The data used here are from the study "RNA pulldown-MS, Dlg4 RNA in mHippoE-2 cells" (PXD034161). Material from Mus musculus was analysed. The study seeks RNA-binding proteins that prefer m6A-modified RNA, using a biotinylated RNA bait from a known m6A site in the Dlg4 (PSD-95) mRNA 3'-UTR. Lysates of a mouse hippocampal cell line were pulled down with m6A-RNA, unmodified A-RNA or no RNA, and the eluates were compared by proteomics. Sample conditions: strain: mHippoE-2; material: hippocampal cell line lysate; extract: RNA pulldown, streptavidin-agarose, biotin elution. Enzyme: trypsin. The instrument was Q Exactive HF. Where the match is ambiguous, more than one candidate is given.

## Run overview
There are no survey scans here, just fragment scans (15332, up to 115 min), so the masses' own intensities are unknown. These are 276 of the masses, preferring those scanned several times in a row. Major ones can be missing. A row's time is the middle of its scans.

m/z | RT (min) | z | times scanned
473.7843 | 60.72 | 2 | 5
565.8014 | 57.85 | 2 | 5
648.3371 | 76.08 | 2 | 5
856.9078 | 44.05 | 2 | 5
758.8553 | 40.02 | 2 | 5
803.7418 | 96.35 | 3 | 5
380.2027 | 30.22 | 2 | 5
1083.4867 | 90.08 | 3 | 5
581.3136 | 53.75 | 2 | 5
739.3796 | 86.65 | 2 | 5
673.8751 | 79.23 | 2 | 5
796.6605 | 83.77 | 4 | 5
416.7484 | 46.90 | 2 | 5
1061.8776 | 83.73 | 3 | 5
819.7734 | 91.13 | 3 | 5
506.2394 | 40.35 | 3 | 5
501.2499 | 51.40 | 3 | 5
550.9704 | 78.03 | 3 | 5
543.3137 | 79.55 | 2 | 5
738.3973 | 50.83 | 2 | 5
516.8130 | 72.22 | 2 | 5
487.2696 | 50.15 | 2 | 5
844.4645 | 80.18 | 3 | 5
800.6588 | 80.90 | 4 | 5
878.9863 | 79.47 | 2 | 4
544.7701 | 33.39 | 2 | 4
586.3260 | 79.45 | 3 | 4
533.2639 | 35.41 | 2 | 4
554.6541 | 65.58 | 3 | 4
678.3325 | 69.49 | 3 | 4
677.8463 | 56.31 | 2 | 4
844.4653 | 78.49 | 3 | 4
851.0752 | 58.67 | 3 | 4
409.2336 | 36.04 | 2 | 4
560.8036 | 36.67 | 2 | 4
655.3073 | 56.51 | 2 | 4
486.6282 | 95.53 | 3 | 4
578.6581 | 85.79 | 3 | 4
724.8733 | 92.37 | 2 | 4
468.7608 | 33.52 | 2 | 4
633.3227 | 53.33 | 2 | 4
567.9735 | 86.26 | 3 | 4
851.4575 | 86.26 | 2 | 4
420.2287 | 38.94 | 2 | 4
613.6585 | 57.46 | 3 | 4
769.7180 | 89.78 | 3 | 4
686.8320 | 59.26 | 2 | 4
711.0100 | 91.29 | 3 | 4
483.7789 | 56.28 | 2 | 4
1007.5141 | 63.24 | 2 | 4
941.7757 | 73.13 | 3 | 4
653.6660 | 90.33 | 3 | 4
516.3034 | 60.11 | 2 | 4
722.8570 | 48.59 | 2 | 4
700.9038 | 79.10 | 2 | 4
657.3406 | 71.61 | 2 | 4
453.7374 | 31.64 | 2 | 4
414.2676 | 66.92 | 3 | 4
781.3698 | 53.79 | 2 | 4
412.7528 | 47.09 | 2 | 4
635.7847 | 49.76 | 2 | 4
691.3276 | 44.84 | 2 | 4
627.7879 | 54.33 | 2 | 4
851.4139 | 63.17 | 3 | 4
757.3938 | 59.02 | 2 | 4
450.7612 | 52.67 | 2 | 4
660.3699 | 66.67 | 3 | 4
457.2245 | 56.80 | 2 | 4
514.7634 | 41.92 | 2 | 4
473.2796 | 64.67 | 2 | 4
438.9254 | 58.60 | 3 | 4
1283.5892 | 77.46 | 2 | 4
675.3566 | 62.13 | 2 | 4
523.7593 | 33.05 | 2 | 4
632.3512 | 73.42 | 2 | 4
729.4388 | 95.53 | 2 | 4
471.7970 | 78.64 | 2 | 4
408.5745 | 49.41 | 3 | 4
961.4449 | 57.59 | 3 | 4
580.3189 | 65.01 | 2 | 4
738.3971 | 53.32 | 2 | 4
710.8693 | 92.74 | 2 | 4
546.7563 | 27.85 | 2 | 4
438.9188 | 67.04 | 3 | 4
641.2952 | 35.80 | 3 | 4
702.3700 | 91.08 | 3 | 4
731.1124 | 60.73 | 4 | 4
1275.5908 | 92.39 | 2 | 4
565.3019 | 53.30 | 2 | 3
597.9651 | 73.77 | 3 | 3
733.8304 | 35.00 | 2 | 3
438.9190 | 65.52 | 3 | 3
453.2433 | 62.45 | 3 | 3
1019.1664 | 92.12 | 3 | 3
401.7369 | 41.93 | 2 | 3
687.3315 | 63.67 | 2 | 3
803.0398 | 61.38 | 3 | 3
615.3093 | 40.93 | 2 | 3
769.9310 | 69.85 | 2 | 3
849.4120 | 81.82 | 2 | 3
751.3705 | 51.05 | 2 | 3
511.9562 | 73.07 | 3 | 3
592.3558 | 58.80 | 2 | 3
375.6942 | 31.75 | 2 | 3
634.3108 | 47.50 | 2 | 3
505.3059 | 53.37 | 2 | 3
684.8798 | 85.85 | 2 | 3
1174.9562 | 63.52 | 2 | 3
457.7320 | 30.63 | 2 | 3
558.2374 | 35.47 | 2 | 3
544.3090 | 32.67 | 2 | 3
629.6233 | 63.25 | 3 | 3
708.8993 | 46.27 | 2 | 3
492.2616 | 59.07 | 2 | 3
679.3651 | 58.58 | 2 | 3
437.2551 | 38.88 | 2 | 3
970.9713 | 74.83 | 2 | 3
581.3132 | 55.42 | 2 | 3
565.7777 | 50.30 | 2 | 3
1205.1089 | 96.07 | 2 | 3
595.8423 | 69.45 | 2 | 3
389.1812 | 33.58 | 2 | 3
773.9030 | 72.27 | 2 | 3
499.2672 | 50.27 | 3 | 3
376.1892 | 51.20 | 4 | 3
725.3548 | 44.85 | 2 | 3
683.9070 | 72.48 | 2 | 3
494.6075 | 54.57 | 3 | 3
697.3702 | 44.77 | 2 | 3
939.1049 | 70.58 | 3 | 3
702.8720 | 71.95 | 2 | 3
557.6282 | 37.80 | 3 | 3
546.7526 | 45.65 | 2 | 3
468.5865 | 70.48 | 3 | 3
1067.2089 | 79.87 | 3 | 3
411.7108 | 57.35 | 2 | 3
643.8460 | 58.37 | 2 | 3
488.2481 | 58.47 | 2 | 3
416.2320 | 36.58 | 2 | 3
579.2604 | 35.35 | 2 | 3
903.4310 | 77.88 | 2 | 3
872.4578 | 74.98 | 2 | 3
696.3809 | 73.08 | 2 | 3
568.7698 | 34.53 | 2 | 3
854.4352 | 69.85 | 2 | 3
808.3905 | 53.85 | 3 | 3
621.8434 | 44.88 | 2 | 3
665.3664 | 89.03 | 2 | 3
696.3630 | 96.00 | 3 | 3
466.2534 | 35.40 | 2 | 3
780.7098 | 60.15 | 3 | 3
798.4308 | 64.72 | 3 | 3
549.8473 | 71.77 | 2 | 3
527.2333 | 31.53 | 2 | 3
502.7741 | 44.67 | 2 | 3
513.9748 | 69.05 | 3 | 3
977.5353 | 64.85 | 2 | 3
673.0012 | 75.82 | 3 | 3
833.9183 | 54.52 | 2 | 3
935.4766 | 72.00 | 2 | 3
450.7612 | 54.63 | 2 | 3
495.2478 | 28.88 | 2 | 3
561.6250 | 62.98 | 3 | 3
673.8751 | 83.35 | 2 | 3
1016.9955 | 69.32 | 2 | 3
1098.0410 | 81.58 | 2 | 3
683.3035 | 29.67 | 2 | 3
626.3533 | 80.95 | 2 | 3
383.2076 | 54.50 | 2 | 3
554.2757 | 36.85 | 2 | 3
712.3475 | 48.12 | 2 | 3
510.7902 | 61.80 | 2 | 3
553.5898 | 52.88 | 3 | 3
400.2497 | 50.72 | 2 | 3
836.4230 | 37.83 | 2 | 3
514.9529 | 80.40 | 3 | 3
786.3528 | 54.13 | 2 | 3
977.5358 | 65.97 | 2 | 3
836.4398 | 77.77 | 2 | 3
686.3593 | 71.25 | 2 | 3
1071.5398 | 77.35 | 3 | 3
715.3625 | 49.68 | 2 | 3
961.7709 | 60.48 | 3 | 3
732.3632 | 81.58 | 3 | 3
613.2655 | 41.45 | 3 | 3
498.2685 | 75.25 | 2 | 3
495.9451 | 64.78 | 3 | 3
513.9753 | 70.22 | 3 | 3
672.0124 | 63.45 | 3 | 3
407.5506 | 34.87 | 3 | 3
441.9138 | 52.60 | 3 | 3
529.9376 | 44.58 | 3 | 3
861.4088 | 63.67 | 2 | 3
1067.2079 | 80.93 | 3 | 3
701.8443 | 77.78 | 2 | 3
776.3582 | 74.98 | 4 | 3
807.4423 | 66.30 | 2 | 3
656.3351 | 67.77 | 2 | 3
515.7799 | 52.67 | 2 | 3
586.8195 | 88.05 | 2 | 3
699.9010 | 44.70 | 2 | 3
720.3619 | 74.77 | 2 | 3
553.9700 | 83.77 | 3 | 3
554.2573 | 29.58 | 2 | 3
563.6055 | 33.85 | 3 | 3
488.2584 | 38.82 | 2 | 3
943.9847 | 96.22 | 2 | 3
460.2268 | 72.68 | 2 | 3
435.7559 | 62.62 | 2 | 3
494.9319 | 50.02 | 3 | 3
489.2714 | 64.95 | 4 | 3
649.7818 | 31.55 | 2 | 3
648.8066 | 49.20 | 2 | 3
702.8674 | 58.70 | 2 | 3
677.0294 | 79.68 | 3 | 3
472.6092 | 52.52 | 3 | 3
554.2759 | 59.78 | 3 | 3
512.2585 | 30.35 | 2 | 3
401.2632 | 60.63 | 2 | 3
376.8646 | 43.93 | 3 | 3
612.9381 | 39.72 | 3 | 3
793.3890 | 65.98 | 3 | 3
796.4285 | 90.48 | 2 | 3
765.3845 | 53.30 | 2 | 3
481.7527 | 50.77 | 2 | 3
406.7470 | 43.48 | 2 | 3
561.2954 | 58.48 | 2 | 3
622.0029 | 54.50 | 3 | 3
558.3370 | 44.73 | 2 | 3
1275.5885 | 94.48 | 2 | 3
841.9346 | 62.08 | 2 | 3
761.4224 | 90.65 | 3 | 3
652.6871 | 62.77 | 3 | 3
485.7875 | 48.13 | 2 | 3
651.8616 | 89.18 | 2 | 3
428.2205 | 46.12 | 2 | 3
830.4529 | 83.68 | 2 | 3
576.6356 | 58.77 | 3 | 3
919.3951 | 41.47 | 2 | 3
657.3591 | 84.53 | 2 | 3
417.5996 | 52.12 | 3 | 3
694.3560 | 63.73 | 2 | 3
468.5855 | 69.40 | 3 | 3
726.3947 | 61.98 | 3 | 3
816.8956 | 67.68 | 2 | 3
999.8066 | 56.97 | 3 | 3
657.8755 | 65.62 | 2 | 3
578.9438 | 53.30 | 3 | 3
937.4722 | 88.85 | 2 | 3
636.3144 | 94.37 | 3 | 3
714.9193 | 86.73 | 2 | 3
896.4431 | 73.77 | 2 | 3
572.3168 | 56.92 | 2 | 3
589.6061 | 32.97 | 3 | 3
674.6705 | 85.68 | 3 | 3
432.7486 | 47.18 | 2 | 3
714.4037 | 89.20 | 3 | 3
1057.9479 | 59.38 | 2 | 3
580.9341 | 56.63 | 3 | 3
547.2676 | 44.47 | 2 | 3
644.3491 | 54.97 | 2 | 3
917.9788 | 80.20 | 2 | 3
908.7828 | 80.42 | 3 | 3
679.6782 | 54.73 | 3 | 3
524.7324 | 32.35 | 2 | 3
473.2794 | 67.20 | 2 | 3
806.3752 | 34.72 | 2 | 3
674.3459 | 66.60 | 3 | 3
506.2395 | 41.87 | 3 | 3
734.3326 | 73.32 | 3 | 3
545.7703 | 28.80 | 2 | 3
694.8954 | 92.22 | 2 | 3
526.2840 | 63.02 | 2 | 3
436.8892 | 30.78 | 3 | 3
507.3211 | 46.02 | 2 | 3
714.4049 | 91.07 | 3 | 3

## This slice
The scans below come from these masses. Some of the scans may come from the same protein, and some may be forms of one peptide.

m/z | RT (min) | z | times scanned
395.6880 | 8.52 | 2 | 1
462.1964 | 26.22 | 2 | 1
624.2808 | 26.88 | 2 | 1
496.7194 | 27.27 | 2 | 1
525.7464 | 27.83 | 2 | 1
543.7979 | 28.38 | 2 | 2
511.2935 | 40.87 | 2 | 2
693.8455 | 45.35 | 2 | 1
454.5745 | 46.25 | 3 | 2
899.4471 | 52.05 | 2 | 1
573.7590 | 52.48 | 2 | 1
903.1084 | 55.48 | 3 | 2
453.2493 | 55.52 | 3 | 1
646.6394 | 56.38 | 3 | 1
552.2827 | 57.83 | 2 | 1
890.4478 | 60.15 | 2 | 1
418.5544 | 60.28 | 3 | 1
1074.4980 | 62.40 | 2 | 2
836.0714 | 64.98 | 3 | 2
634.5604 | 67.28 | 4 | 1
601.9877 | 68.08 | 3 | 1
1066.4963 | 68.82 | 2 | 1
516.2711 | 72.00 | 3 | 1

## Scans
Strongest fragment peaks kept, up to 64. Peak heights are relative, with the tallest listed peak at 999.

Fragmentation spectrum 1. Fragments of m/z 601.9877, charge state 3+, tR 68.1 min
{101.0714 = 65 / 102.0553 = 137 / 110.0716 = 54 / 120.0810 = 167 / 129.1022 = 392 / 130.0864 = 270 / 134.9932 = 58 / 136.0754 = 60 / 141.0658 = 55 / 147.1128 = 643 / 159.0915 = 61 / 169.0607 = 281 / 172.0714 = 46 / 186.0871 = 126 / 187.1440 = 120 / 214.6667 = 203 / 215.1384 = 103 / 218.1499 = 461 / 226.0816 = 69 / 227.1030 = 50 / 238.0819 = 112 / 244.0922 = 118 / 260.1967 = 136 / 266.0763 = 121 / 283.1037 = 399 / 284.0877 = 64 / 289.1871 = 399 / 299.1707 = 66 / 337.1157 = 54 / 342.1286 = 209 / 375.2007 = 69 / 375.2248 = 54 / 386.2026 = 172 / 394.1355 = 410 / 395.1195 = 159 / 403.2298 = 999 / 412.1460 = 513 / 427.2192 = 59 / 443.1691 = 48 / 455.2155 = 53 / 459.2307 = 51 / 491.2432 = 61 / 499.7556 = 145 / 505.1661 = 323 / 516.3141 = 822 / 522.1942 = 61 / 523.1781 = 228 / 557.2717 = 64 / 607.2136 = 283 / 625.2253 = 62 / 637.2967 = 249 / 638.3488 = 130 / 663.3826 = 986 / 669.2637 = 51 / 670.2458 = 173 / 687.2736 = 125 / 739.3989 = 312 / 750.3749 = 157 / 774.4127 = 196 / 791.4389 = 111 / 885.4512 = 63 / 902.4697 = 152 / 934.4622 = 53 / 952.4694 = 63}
Ion assignments: 101.0714 Q immonium, 102.0553 E immonium, 129.1022 y1-H2O, 130.0864 y1-NH3, 136.0754 Y immonium, 147.1128 y1, 260.1967 y2, 637.2967 b5, 638.3488 y5, 739.3989 y6, 750.3749 b6, 934.4622 b8-H2O, 952.4694 b8
Leading candidate: TRYSELTTLTSQYIK
Probability: 0.99
Source protein: Plectin (Plec, Q9QXS1)

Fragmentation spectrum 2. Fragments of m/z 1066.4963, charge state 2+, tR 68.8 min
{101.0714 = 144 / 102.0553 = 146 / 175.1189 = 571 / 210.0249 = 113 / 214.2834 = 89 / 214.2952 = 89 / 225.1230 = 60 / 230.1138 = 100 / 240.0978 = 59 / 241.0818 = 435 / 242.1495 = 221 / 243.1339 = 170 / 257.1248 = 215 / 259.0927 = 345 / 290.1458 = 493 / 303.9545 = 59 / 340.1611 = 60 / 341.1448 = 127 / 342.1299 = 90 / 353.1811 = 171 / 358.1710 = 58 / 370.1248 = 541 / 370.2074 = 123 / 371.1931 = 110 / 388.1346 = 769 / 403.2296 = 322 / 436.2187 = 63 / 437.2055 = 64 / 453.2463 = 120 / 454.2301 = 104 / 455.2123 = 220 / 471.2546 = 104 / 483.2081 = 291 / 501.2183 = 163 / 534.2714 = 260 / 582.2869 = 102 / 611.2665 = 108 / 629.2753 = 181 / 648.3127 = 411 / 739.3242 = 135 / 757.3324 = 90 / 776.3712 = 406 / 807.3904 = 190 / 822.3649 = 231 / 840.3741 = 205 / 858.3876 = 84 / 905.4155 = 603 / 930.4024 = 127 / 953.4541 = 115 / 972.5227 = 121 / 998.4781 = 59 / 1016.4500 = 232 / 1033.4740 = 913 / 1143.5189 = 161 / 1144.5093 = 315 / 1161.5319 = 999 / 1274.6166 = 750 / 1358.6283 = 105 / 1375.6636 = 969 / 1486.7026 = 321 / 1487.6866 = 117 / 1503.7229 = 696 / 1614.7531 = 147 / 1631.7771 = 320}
Ion assignments: 101.0714 Q immonium, 102.0553 a1, 175.1189 y1, 225.1230 int. EL-H2O, 230.1138 int. QT, 241.0818 b2-H2O, 242.1495 int. LQ, 243.1339 int. EL, 257.1248 int. QQ, 259.0927 b2, 290.1458 y2, 340.1611 int. QQT-H2O, 353.1811 int. ELQ-H2O, 358.1710 int. QQT, 370.1248 b3-H2O, 370.2074 int. LQQ, 371.1931 int. ELQ, 388.1346 b3, 403.2296 y3, 471.2546 int. LQQT, 483.2081 b4-H2O, 501.2183 b4, 534.2714 y4, 611.2665 b5-H2O, 629.2753 b5, 648.3127 y5, 739.3242 b6-H2O, 757.3324 b6, 776.3712 y6, 807.3904 y13-H2O^2, 840.3741 b7-H2O, 858.3876 b7, 905.4155 y7, 953.4541 b8-H2O, 1016.4500 y8-NH3, 1033.4740 y8, 1143.5189 y9-H2O, 1144.5093 y9-NH3, 1161.5319 y9, 1274.6166 y10, 1358.6283 y11-NH3, 1375.6636 y11, 1486.7026 y12-NH3, 1503.7229 y12, 1614.7531 y13-NH3, 1631.7771 y13
Leading candidate: EEELQQTLQQEQNMLDR
Probability: 0.99
Source protein: Plectin (Plec, Q9QXS1)

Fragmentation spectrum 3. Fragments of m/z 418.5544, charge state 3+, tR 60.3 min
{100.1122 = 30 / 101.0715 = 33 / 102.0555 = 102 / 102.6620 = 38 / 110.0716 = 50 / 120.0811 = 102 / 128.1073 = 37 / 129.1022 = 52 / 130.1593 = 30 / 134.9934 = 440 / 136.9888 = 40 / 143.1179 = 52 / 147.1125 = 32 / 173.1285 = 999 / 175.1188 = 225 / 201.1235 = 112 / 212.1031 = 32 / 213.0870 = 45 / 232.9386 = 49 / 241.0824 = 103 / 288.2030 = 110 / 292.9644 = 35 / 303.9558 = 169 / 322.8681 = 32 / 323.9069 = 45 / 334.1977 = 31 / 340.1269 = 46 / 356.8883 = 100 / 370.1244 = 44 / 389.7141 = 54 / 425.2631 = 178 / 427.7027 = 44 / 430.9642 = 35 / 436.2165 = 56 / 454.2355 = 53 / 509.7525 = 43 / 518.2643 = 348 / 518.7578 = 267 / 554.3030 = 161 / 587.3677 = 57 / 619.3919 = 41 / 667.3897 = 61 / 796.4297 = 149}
Ion assignments: 101.0715 Q immonium, 102.0555 E immonium, 110.0716 H immonium, 173.1285 a2, 175.1188 y1, 201.1235 b2, 288.2030 y2, 334.1977 y5^2, 389.7141 y6-H2O^2, 425.2631 y3, 454.2355 y7-H2O^2, 518.2643 y8-H2O^2, 518.7578 y8-NH3^2, 554.3030 y4, 667.3897 y5, 796.4297 y6
Leading candidate: SIQEELQ(+0.98)HLR
Probability: 0.99
Source protein: Plectin (Plec, Q9QXS1)

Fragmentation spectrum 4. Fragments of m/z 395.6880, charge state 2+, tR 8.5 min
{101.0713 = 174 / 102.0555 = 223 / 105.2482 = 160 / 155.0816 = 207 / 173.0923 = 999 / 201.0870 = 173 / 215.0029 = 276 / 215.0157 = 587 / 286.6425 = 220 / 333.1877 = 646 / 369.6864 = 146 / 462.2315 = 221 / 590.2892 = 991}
Ion assignments: 101.0713 Q immonium, 102.0555 E immonium, 173.0923 a2, 201.0870 b2, 286.6425 y5-H2O^2, 333.1877 y3, 462.2315 y4, 590.2892 y5
Leading candidate: AEQESAR
Probability: 0.98
Source protein: Plectin (Plec, Q9QXS1)

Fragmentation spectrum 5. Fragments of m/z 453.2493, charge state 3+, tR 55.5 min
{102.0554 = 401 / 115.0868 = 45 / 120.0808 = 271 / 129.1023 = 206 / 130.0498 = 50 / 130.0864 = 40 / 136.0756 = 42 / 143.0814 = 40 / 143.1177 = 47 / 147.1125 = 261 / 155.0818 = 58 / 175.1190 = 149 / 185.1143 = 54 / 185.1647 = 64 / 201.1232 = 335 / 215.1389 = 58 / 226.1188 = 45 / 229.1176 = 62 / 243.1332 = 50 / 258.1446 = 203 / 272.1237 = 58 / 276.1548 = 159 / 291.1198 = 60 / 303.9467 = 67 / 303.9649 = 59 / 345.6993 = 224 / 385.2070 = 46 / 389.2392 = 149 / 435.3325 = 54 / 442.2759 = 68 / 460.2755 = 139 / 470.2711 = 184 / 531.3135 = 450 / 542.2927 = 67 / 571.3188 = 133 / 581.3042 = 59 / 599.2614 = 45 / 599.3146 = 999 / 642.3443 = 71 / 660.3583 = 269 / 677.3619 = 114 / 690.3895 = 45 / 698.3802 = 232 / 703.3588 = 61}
Ion assignments: 102.0554 a1, 115.0868 int. AA-CO, 129.1023 y1-H2O, 130.0864 y1-NH3, 143.0814 int. AA, 147.1125 y1, 201.1232 int. EV-CO, 215.1389 int. LE-CO, 229.1176 int. EV, 243.1332 int. LE, 258.1446 y2-H2O, 272.1237 int. EAA, 276.1548 y2, 385.2070 int. EAAL, 389.2392 y3, 442.2759 a4, 460.2755 y4, 470.2711 b4, 531.3135 y5, 571.3188 a5, 581.3042 b5-H2O, 599.3146 b5, 642.3443 y6-H2O, 660.3583 y6, 698.3802 b6
Leading candidate: ERLAEVEAALEK
Probability: 0.99
Source protein: Plectin (Plec, Q9QXS1)

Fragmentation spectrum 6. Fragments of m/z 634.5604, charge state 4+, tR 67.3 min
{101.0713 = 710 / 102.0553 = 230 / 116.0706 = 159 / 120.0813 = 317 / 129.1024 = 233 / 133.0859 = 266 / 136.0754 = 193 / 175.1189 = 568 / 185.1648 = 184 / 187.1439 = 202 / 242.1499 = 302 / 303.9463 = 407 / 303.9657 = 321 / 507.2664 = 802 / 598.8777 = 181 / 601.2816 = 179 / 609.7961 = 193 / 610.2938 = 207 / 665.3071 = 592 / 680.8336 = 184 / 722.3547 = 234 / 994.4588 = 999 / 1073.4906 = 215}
Ion assignments: 101.0713 Q immonium, 102.0553 E immonium, 120.0813 F immonium, 175.1189 y1, 242.1499 b2, 507.2664 y4, 601.2816 b10^2, 665.3071 b11^2, 722.3547 y18^3, 994.4588 y8, 1073.4906 b9
Leading candidate: LQEDKEQMAQQLVEETQGFQR
Probability: 0.90
Source protein: Plectin (Plec, Q9QXS1)

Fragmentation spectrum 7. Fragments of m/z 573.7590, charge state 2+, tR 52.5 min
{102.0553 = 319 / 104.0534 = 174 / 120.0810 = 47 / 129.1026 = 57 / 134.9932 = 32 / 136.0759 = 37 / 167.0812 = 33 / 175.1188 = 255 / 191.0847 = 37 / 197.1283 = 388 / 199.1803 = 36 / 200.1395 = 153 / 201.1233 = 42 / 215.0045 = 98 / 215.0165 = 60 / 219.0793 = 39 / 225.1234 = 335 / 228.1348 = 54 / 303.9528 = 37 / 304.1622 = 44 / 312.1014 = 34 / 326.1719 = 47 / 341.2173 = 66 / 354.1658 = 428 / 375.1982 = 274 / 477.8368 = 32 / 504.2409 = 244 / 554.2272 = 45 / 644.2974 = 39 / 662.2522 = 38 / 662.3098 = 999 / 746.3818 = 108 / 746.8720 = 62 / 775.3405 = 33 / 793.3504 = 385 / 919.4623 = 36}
Ion assignments: 102.0553 E immonium, 104.0534 M immonium, 175.1188 y1, 191.0847 int. MS-CO, 197.1283 a2, 219.0793 int. MS, 225.1234 b2, 304.1622 y2, 326.1719 a3, 354.1658 b3, 375.1982 y3, 504.2409 y4, 554.2272 b5-H2O, 644.2974 y6-H2O, 662.3098 y6, 775.3405 y7-H2O, 793.3504 y7
Leading candidate: (-17.03)-QLEMSAEAER
Probability: 0.99
Source protein: Plectin (Plec, Q9QXS1)

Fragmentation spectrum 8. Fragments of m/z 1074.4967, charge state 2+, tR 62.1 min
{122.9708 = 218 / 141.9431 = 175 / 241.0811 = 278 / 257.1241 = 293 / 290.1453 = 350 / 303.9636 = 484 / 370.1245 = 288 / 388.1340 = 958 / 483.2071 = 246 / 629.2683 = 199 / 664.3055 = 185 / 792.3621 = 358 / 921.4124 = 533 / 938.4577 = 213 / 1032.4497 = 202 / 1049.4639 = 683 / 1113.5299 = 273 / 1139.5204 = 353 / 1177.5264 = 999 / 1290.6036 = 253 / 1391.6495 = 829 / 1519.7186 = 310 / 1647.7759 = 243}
Relative to scan 2, this peptide measures about 16.00 Da heavier. The peaks in common include scan 2's b3, b5 and y2. Shifted by that mass: scan 2's y5 to 664.3055, y6 to 792.3621, y7 to 921.4124, y8 to 1049.4639, y9 to 1177.5264.
Ion assignments: 241.0811 b2-H2O, 257.1241 int. QQ, 290.1453 y2, 370.1245 b3-H2O, 388.1340 b3, 483.2071 b4-H2O, 629.2683 b5, 664.3055 y5, 792.3621 y6, 921.4124 y7, 1032.4497 y8-NH3, 1049.4639 y8, 1113.5299 y9-CH4SO, 1177.5264 y9, 1290.6036 y10, 1391.6495 y11, 1519.7186 y12, 1647.7759 y13
Leading candidate: EEELQQTLQQEQNM(+15.99)LDR
Probability: 0.99
Source protein: Plectin (Plec, Q9QXS1)

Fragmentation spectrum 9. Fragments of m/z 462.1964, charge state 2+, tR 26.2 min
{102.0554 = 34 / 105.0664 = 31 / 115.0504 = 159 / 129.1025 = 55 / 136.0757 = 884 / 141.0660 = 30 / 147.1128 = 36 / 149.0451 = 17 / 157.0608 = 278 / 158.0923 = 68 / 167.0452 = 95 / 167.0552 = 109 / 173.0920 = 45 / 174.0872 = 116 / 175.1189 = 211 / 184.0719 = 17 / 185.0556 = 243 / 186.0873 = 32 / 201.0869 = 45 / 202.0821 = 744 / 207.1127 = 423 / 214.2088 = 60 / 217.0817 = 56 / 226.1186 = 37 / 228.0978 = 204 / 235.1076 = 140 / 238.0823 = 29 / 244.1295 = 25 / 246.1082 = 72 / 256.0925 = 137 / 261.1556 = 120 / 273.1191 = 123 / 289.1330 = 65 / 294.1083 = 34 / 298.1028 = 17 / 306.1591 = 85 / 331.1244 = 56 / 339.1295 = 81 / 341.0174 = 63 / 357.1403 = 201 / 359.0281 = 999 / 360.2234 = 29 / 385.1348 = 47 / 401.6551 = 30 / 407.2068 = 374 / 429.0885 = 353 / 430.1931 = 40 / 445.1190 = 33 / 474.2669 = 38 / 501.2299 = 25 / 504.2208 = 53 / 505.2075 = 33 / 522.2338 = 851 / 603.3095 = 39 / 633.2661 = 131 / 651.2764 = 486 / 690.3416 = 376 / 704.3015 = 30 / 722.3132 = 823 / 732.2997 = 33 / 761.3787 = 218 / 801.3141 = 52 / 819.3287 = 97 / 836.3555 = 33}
Ion assignments: 102.0554 E immonium, 158.0923 y1-NH3, 173.0920 int. AE-CO, 174.0872 a2, 175.1189 y1, 184.0719 b2-H2O, 185.0556 b2-NH3, 186.0873 int. NA, 201.0869 int. AE, 202.0821 b2, 217.0817 int. DT, 256.0925 b3-NH3, 273.1191 b3, 289.1330 y2-NH3, 306.1591 y2, 385.1348 b4-NH3, 407.2068 y3, 504.2208 y4-H2O, 505.2075 y4-NH3, 522.2338 y4, 633.2661 y5-H2O, 651.2764 y5, 704.3015 y6-H2O, 722.3132 y6, 819.3287 y7-NH3, 836.3555 y7
Leading candidate: SNAEDTMR
Probability: 0.99
Source protein: Plectin (Plec, Q9QXS1)
Looks chimeric with: YASENVNK [z=2] - 147.1128 y1, 235.1076 b2, 261.1556 y2, 360.2234 y3, 474.2669 y4, 603.3095 y5, 690.3416 y6, 761.3787 y7

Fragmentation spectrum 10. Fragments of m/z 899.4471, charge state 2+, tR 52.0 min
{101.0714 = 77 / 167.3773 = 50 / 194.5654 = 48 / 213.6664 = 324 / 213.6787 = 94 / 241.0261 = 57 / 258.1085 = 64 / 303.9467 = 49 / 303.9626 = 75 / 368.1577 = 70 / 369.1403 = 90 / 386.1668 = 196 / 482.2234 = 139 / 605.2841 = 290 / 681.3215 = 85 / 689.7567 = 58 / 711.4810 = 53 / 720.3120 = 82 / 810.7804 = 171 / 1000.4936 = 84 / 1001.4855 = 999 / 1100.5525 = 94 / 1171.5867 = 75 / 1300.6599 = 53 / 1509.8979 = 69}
Ion assignments: 101.0714 a1, 258.1085 b2, 368.1577 b3-H2O, 369.1403 b3-NH3, 386.1668 b3, 482.2234 b4-NH3, 605.2841 y5, 681.3215 b6-NH3, 720.3120 y6, 1001.4855 y9, 1100.5525 y10, 1171.5867 y11
Leading candidate: QEQIQAVPIAN(+0.98)C(+57.02)QAAR
Probability: 0.90
Source protein: Plectin (Plec, Q9QXS1)

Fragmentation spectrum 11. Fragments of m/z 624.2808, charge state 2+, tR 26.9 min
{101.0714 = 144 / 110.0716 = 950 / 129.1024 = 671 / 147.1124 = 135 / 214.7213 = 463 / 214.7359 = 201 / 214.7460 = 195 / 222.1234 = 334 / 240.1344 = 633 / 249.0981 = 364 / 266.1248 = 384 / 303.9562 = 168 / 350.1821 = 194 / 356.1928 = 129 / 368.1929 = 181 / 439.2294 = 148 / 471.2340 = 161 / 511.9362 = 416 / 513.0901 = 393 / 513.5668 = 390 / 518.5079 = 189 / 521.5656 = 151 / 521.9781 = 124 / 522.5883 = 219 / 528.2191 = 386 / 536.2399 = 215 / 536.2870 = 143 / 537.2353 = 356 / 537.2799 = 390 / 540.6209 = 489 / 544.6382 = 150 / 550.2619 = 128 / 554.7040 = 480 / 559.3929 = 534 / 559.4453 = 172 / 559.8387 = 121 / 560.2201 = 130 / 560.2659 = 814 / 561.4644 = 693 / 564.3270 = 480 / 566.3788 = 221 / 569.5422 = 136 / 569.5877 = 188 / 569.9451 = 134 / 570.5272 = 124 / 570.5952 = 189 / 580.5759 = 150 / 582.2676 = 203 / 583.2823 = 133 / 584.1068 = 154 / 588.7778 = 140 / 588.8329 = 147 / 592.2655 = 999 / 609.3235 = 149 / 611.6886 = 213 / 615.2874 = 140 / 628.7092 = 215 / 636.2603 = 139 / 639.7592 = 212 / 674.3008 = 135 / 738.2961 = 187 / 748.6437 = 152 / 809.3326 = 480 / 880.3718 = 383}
Ion assignments: 101.0714 Q immonium, 129.1024 y1-H2O, 147.1124 y1, 222.1234 b2-H2O, 240.1344 b2, 350.1821 b3-H2O, 368.1929 b3, 439.2294 b4, 674.3008 y6-CH4SO, 738.2961 y6, 809.3326 y7, 880.3718 y8
Leading candidate: (-17.03)-QKQAADAEM(+15.99)EK
Probability: 0.99
Source protein: Plectin (Plec, Q9QXS1)

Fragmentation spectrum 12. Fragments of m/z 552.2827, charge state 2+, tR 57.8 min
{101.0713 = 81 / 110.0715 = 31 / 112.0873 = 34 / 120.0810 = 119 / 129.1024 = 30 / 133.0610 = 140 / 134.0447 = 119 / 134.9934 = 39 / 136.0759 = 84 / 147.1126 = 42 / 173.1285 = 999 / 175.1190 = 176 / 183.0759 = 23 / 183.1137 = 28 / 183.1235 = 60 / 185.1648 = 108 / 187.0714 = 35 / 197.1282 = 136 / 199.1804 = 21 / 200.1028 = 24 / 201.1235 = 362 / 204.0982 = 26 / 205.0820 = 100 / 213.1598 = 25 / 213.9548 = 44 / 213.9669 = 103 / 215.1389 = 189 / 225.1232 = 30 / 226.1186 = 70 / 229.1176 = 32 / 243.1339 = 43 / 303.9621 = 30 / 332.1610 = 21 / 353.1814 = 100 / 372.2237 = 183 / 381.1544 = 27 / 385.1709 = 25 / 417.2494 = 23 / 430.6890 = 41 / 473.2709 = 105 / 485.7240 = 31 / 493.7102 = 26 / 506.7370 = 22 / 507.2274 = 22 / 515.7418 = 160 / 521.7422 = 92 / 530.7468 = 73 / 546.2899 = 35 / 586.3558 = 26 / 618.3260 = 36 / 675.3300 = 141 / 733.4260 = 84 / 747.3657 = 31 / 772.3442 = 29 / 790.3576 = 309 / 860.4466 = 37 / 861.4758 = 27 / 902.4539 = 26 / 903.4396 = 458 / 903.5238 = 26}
Ion assignments: 112.0873 R-NH3 immonium, 173.1285 a2, 175.1190 y1, 183.1137 b2-H2O, 201.1235 b2, 215.1389 int. EL-CO, 225.1232 int. EL-H2O, 229.1176 int. LD, 243.1339 int. EL, 417.2494 y3, 546.2899 y4, 675.3300 y5, 772.3442 y6-H2O, 790.3576 y6, 903.4396 y7
Leading candidate: SILDEELQ(+0.98)R
Probability: 0.98
Source protein: Plectin (Plec, Q9QXS1)

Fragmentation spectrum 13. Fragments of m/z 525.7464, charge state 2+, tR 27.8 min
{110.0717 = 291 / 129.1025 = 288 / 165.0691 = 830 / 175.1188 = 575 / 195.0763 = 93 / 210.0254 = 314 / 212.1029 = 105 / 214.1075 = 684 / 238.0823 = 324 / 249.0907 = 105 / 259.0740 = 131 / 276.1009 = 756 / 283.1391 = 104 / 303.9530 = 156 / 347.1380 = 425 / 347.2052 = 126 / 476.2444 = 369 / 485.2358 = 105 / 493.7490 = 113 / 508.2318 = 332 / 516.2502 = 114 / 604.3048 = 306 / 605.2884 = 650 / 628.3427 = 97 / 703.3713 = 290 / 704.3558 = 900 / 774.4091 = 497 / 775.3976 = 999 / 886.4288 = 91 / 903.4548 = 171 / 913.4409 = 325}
Ion assignments: 175.1188 y1, 212.1029 b2-CH4SO, 259.0740 b2-NH3, 276.1009 b2, 283.1391 b3-CH4SO, 347.1380 b3, 347.2052 y3, 476.2444 y4, 493.7490 precursor-CH4SO^2, 605.2884 y5, 704.3558 y6, 775.3976 y7, 886.4288 y8-NH3, 903.4548 y8
Leading candidate: M(+15.99)QAVQ(+0.98)EATR
Probability: 0.98
Source protein: Plectin (Plec, Q9QXS1)

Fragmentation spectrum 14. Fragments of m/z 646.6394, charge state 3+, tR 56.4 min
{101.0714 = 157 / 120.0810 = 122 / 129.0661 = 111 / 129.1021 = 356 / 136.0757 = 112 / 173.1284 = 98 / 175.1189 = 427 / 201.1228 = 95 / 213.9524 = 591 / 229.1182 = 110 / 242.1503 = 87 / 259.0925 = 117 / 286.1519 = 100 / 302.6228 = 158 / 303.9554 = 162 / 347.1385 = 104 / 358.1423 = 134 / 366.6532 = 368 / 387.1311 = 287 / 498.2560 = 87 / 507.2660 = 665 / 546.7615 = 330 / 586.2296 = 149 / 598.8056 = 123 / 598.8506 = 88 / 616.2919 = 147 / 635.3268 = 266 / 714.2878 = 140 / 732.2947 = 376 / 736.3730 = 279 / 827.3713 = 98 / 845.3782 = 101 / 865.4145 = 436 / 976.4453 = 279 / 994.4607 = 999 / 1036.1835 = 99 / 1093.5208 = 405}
Compared with scan 6, the neutral mass is about 597.32 Da lighter. The peaks in common include that scan's y1, y4 and y8.
Ion assignments: 101.0714 Q immonium, 120.0810 F immonium, 175.1189 y1, 201.1228 int. VE-CO, 229.1182 int. VE, 242.1503 int. QL, 259.0925 int. EE, 286.1519 y2-NH3, 347.1385 int. QM(+15.99)A, 387.1311 b3-H2O, 507.2660 y4, 586.2296 b5-H2O, 635.3268 y5, 714.2878 b6-H2O, 732.2947 b6, 736.3730 y6, 827.3713 b7-H2O, 845.3782 b7, 865.4145 y7, 976.4453 y8-H2O, 994.4607 y8, 1093.5208 y9
Leading candidate: EQM(+15.99)AQQLVEETQGFQR
Probability: 0.99
Source protein: Plectin (Plec, Q9QXS1)

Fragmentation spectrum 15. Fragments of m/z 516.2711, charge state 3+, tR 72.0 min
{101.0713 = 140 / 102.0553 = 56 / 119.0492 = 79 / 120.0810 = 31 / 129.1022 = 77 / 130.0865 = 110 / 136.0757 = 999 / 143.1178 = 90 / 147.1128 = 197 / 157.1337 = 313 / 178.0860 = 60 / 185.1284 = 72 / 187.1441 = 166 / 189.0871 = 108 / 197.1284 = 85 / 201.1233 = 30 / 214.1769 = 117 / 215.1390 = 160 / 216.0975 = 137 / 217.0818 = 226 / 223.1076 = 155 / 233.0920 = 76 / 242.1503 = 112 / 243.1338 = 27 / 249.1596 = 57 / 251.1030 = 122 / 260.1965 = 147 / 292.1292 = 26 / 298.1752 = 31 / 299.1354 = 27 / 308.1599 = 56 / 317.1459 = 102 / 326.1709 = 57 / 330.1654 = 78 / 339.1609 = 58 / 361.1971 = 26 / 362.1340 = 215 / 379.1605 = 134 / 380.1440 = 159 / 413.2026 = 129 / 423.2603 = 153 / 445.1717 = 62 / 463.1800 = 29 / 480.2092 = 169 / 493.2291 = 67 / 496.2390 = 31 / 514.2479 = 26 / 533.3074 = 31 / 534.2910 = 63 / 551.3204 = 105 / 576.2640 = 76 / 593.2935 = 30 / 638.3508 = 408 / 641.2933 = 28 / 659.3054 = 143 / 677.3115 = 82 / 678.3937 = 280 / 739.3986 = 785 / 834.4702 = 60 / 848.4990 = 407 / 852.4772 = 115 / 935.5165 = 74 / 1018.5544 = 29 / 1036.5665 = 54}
Relative to scan 1, this peptide measures about 257.15 Da lighter. Recurring here: scan 1's y1, y2, y5 and y6. Moved by the same mass: scan 1's b5 to 380.1440 (b3 here), b6 to 493.2291 (b4 here).
Ion assignments: 101.0713 Q immonium, 102.0553 E immonium, 129.1022 y1-H2O, 130.0865 y1-NH3, 136.0757 Y immonium, 147.1128 y1, 187.1441 int. LT-CO, 189.0871 int. TS, 197.1284 int. LT-H2O, 215.1390 int. LT, 216.0975 int. SQ, 217.0818 int. SE, 223.1076 a2, 233.0920 b2-H2O, 243.1338 int. EL, 251.1030 b2, 260.1965 y2, 292.1292 int. QY, 299.1354 int. TSQ-H2O, 317.1459 int. TSQ, 330.1654 int. SEL, 361.1971 y6-H2O^2, 362.1340 b3-H2O, 379.1605 int. SQY, 380.1440 b3, 423.2603 y3, 480.2092 int. TSQY, 493.2291 b4, 533.3074 y4-H2O, 534.2910 y4-NH3, 551.3204 y4, 576.2640 b5-H2O, 638.3508 y5, 677.3115 b6-H2O, 739.3986 y6, 834.4702 y7-H2O, 852.4772 y7, 935.5165 y8-H2O, 1036.5665 y9-H2O
Leading candidate: YSELTTLTSQYIK
Probability: 0.99
Source protein: Plectin (Plec, Q9QXS1)

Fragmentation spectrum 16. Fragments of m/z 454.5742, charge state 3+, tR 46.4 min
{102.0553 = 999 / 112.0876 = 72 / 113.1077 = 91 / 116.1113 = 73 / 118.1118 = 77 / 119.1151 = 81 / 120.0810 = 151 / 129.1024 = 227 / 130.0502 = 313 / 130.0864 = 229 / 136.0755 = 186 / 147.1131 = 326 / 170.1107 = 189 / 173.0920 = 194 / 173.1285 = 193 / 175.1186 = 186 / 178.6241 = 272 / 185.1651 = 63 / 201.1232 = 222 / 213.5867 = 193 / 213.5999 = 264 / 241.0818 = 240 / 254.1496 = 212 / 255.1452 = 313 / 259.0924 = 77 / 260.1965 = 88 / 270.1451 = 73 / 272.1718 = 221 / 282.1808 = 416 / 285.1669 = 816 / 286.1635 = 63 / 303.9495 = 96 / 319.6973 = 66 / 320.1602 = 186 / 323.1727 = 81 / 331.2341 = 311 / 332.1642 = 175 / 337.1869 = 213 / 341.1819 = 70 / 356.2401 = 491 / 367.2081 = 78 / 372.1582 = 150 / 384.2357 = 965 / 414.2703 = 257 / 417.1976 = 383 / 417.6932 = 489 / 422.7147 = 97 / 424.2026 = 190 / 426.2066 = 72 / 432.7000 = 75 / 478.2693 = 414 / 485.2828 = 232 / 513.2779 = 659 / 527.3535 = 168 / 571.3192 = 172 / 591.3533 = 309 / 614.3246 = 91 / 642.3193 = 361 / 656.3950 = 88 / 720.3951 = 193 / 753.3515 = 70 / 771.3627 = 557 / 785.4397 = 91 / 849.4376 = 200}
Ion assignments: 102.0553 E immonium, 112.0876 R-NH3 immonium, 129.1024 y1-H2O, 130.0864 y1-NH3, 147.1131 y1, 260.1965 y2, 285.1669 b2, 331.2341 y3, 332.1642 int. IM(+15.99)A, 356.2401 a3, 367.2081 b3-NH3, 384.2357 b3, 414.2703 y4-CH4SO, 478.2693 y4, 485.2828 a4, 513.2779 b4, 527.3535 y5-CH4SO, 591.3533 y5, 614.3246 a5, 642.3193 b5, 656.3950 y6-CH4SO, 720.3951 y6, 753.3515 b6-H2O, 771.3627 b6, 785.4397 y7-CH4SO, 849.4376 y7
Leading candidate: RQVEEEIM(+15.99)ALK
Probability: 0.99
Source protein: Plectin (Plec, Q9QXS1)

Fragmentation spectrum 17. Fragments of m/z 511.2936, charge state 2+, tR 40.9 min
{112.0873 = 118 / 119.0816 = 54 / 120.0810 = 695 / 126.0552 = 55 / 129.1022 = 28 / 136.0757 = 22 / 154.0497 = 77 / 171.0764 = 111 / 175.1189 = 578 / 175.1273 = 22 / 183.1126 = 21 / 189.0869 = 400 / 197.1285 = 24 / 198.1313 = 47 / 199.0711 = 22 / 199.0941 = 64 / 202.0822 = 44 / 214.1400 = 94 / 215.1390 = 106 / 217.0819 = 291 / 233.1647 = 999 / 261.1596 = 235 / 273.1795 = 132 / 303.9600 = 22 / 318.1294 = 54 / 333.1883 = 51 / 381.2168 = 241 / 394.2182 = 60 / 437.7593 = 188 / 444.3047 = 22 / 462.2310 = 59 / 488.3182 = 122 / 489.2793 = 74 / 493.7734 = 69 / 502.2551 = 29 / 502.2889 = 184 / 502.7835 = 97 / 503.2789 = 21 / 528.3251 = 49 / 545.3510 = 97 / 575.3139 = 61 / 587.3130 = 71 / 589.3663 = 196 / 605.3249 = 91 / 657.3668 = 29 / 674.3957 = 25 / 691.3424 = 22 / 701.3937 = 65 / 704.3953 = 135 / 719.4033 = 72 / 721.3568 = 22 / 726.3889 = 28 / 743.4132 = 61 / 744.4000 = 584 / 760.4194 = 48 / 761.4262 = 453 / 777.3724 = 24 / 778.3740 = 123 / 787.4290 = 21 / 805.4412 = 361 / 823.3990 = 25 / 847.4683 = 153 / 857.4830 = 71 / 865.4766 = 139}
Ion assignments: 112.0873 R-NH3 immonium, 120.0810 F immonium, 175.1189 y1, 189.0869 int. SE-CO, 197.1285 int. TL-H2O, 199.0711 int. SE-H2O, 215.1390 int. TL, 217.0819 int. SE, 233.1647 a2, 261.1596 b2, 273.1795 y4^2, 318.1294 int. SET, 381.2168 y6^2, 437.7593 y7^2, 444.3047 y3, 502.2889 precursor-H2O^2, 502.7835 precursor-NH3^2, 528.3251 y4-NH3, 545.3510 y4, 657.3668 y5-NH3, 674.3957 y5, 743.4132 y6-H2O, 744.4000 y6-NH3, 761.4262 y6, 847.4683 b7, 857.4830 y7-NH3
Leading candidate: FISETLRR
Probability: 0.99
Source protein: Plectin (Plec, Q9QXS1)

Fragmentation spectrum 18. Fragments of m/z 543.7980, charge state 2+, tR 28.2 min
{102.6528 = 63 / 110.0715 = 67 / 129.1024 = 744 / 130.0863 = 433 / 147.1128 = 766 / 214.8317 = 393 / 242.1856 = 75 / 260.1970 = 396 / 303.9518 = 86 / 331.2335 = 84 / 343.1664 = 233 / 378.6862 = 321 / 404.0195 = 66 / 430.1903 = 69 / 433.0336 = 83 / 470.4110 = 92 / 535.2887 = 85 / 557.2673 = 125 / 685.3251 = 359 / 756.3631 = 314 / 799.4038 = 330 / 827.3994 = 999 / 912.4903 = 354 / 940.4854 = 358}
Ion assignments: 129.1024 y1-H2O, 130.0863 y1-NH3, 147.1128 y1, 242.1856 y2-H2O, 260.1970 y2, 331.2335 y3, 343.1664 b6^2, 378.6862 b7^2, 535.2887 precursor-NH3^2, 557.2673 b5, 685.3251 b6, 756.3631 b7, 799.4038 a8, 827.3994 b8, 912.4903 a9, 940.4854 b9
Leading candidate: RAQ(+0.98)AEQAALK
Probability: 0.90
Source protein: Plectin (Plec, Q9QXS1)

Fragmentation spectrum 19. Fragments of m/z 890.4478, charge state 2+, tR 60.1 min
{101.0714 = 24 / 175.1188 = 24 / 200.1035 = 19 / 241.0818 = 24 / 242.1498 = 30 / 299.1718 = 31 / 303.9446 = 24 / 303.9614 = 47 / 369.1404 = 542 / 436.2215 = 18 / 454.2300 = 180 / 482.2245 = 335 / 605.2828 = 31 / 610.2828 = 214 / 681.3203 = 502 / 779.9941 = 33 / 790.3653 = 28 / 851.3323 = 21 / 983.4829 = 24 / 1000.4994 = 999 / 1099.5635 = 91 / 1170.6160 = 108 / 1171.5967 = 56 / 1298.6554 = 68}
Ion assignments: 101.0714 Q immonium, 175.1188 y1, 200.1035 int. QA, 241.0818 b2, 242.1498 int. QI, 299.1718 int. QAV, 369.1404 b3, 454.2300 a4, 482.2245 b4, 605.2828 y5, 610.2828 b5, 681.3203 b6, 790.3653 y7, 1000.4994 y9, 1099.5635 y10, 1298.6554 y12
Leading candidate: (-17.03)-QEQIQAVPIANC(+57.02)QAAR
Probability: 0.99
Source protein: Plectin (Plec, Q9QXS1)

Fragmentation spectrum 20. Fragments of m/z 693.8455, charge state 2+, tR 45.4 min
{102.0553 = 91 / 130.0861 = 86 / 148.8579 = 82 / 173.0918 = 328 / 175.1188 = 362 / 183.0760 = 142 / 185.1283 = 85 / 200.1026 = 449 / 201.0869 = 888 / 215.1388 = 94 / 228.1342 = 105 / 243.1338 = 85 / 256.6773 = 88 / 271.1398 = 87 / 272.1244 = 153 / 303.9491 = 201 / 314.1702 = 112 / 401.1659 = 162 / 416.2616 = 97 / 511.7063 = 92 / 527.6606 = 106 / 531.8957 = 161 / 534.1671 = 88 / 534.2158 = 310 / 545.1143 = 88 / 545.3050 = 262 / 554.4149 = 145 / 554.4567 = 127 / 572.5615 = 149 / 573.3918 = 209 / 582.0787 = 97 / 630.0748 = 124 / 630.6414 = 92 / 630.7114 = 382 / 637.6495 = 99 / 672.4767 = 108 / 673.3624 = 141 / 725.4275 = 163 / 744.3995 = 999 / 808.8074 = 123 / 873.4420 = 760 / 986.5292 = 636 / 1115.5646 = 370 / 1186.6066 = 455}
Ion assignments: 102.0553 E immonium, 173.0918 a2, 175.1188 y1, 183.0760 b2-H2O, 200.1026 int. AQ, 201.0869 b2, 215.1388 int. EL-CO, 243.1338 int. EL, 272.1244 b3, 314.1702 int. AEL, 401.1659 b4, 416.2616 y3, 545.3050 y4, 673.3624 y5, 744.3995 y6, 873.4420 y7, 986.5292 y8, 1115.5646 y9, 1186.6066 y10
Leading candidate: AQ(+0.98)AELEAQELQR
Probability: 0.95
Source protein: Plectin (Plec, Q9QXS1)

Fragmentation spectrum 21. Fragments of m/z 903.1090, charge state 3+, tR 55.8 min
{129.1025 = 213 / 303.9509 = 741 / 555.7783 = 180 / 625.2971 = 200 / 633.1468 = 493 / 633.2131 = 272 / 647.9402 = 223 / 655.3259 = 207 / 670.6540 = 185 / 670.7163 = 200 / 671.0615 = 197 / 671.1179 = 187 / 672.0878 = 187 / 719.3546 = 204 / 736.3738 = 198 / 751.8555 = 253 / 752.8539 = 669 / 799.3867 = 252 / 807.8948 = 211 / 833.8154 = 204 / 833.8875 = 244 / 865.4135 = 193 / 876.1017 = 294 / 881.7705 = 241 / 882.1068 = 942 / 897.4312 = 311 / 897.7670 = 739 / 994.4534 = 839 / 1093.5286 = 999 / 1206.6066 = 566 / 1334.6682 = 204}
Relative to scan 14, this peptide measures about 769.41 Da heavier. Shared peaks include that scan's y6, y7, y8 and y9.
Ion assignments: 625.2971 b5-NH3, 719.3546 y6-NH3, 736.3738 y6, 799.3867 b13-NH3^2, 807.8948 b13^2, 865.4135 y7, 881.7705 precursor-CH4SO^3, 897.4312 precursor-NH3^3, 897.7670 precursor-NH3^3 M+1, 994.4534 y8, 1093.5286 y9, 1206.6066 y10, 1334.6682 y11
Leading candidate: RLQEDKEQM(+15.99)AQQLVEETQGFQR
Probability: 0.90
Source protein: Plectin (Plec, Q9QXS1)

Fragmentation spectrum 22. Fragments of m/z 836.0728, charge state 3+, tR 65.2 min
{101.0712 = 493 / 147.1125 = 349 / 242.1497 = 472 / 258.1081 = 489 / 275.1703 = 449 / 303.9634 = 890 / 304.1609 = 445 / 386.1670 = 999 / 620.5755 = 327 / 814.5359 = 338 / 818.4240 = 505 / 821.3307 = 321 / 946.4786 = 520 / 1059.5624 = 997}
Ion assignments: 101.0712 Q immonium, 147.1125 y1, 242.1497 int. QI, 258.1081 int. QE, 275.1703 y2, 386.1670 int. QQE, 818.4240 y7, 821.3307 b7, 946.4786 y8, 1059.5624 y9
Leading candidate: SEEM(+15.99)QTVQQEQILQETQ(+0.98)ALQK
Probability: 0.80
Next best: SEEM(+15.99)QTVQQEQILQETQALQ(+0.98)K [0.05]
Source protein: Plectin (Plec, Q9QXS1)

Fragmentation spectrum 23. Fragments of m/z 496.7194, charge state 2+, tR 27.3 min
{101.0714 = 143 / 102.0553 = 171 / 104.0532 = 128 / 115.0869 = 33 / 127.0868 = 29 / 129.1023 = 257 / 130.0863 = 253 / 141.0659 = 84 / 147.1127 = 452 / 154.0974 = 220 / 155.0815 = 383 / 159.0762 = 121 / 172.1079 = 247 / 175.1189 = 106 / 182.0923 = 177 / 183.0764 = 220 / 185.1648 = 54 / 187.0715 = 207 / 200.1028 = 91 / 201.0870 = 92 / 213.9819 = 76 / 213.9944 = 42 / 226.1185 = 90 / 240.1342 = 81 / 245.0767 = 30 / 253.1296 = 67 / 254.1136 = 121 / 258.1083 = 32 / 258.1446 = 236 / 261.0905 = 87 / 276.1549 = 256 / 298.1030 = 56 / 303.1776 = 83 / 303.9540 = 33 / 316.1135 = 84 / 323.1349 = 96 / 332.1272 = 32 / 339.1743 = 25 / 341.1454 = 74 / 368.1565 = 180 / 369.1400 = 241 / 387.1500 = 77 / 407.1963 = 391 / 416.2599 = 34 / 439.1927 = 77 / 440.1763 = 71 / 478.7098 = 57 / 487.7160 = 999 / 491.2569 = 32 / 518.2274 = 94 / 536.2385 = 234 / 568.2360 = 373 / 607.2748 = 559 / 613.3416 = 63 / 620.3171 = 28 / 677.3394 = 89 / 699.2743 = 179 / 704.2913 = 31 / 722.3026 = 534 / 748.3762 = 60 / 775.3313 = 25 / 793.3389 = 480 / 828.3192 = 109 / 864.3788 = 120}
Ion assignments: 101.0714 a1, 102.0553 E immonium, 104.0532 M immonium, 129.1023 y1-H2O, 130.0863 y1-NH3, 147.1127 y1, 159.0762 int. AD-CO, 172.1079 a2, 182.0923 b2-H2O, 183.0764 b2-NH3, 187.0715 int. AD, 200.1028 b2, 201.0870 int. AE, 253.1296 b3-H2O, 254.1136 b3-NH3, 258.1083 int. AAD, 258.1446 y2-H2O, 261.0905 int. EM, 276.1549 y2, 298.1030 int. DAE-H2O, 316.1135 int. DAE, 332.1272 int. AEM, 368.1565 b4-H2O, 369.1400 b4-NH3, 387.1500 int. ADAE, 407.1963 y3, 439.1927 b5-H2O, 440.1763 b5-NH3, 487.7160 precursor-H2O^2, 518.2274 y4-H2O, 536.2385 y4, 568.2360 b6-H2O, 607.2748 y5, 699.2743 b7-H2O, 704.2913 y6-H2O, 722.3026 y6, 775.3313 y7-H2O, 793.3389 y7, 828.3192 b8-H2O, 864.3788 y8
Leading candidate: QAADAEMEK
Probability: 0.99
Source protein: Plectin (Plec, Q9QXS1)

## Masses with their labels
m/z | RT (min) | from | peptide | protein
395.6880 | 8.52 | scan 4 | AEQESAR | Plec
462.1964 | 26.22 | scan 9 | SNAEDTMR | Plec
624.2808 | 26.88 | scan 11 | (-17.03)-QKQAADAEM(+15.99)EK | Plec
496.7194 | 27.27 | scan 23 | QAADAEMEK | Plec
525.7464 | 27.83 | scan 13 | M(+15.99)QAVQ(+0.98)EATR | Plec
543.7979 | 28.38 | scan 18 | RAQ(+0.98)AEQAALK | Plec
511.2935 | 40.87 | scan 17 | FISETLRR | Plec
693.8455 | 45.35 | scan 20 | AQ(+0.98)AELEAQELQR | Plec
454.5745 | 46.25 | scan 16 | RQVEEEIM(+15.99)ALK | Plec
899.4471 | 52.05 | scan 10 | QEQIQAVPIAN(+0.98)C(+57.02)QAAR | Plec
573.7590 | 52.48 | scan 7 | (-17.03)-QLEMSAEAER | Plec
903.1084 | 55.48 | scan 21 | RLQEDKEQM(+15.99)AQQLVEETQGFQR | Plec
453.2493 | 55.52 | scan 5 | ERLAEVEAALEK | Plec
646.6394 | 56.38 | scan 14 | EQM(+15.99)AQQLVEETQGFQR | Plec
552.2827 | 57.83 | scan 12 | SILDEELQ(+0.98)R | Plec
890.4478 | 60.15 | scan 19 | (-17.03)-QEQIQAVPIANC(+57.02)QAAR | Plec
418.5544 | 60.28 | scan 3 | SIQEELQ(+0.98)HLR | Plec
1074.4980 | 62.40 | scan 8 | EEELQQTLQQEQNM(+15.99)LDR | Plec
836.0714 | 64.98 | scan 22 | SEEM(+15.99)QTVQQEQILQETQ(+0.98)ALQK (site uncertain) | Plec
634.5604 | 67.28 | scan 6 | LQEDKEQMAQQLVEETQGFQR | Plec
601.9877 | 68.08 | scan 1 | TRYSELTTLTSQYIK | Plec
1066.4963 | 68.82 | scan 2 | EEELQQTLQQEQNMLDR | Plec
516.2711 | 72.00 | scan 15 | YSELTTLTSQYIK | Plec

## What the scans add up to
- Scans 1, 2, 3, 4, 5, 6, 7, 8, 9, 10, 11, 12, 13, 14, 15, 16, 17, 18, 19, 20, 21, 22 and 23: 21 peptides of Plectin (Plec, Q9QXS1). These scans cover residues 1375-1390, 1466-1488, 1505-1516, 1529-1540, 1562-1571, 2066-2076, 2098-2105, 2173-2179, 2207-2223, 2294-2314, 2348-2356, 2461-2469, 2490-2511, 2520-2529 and 2618-2638 of its 4691 residues.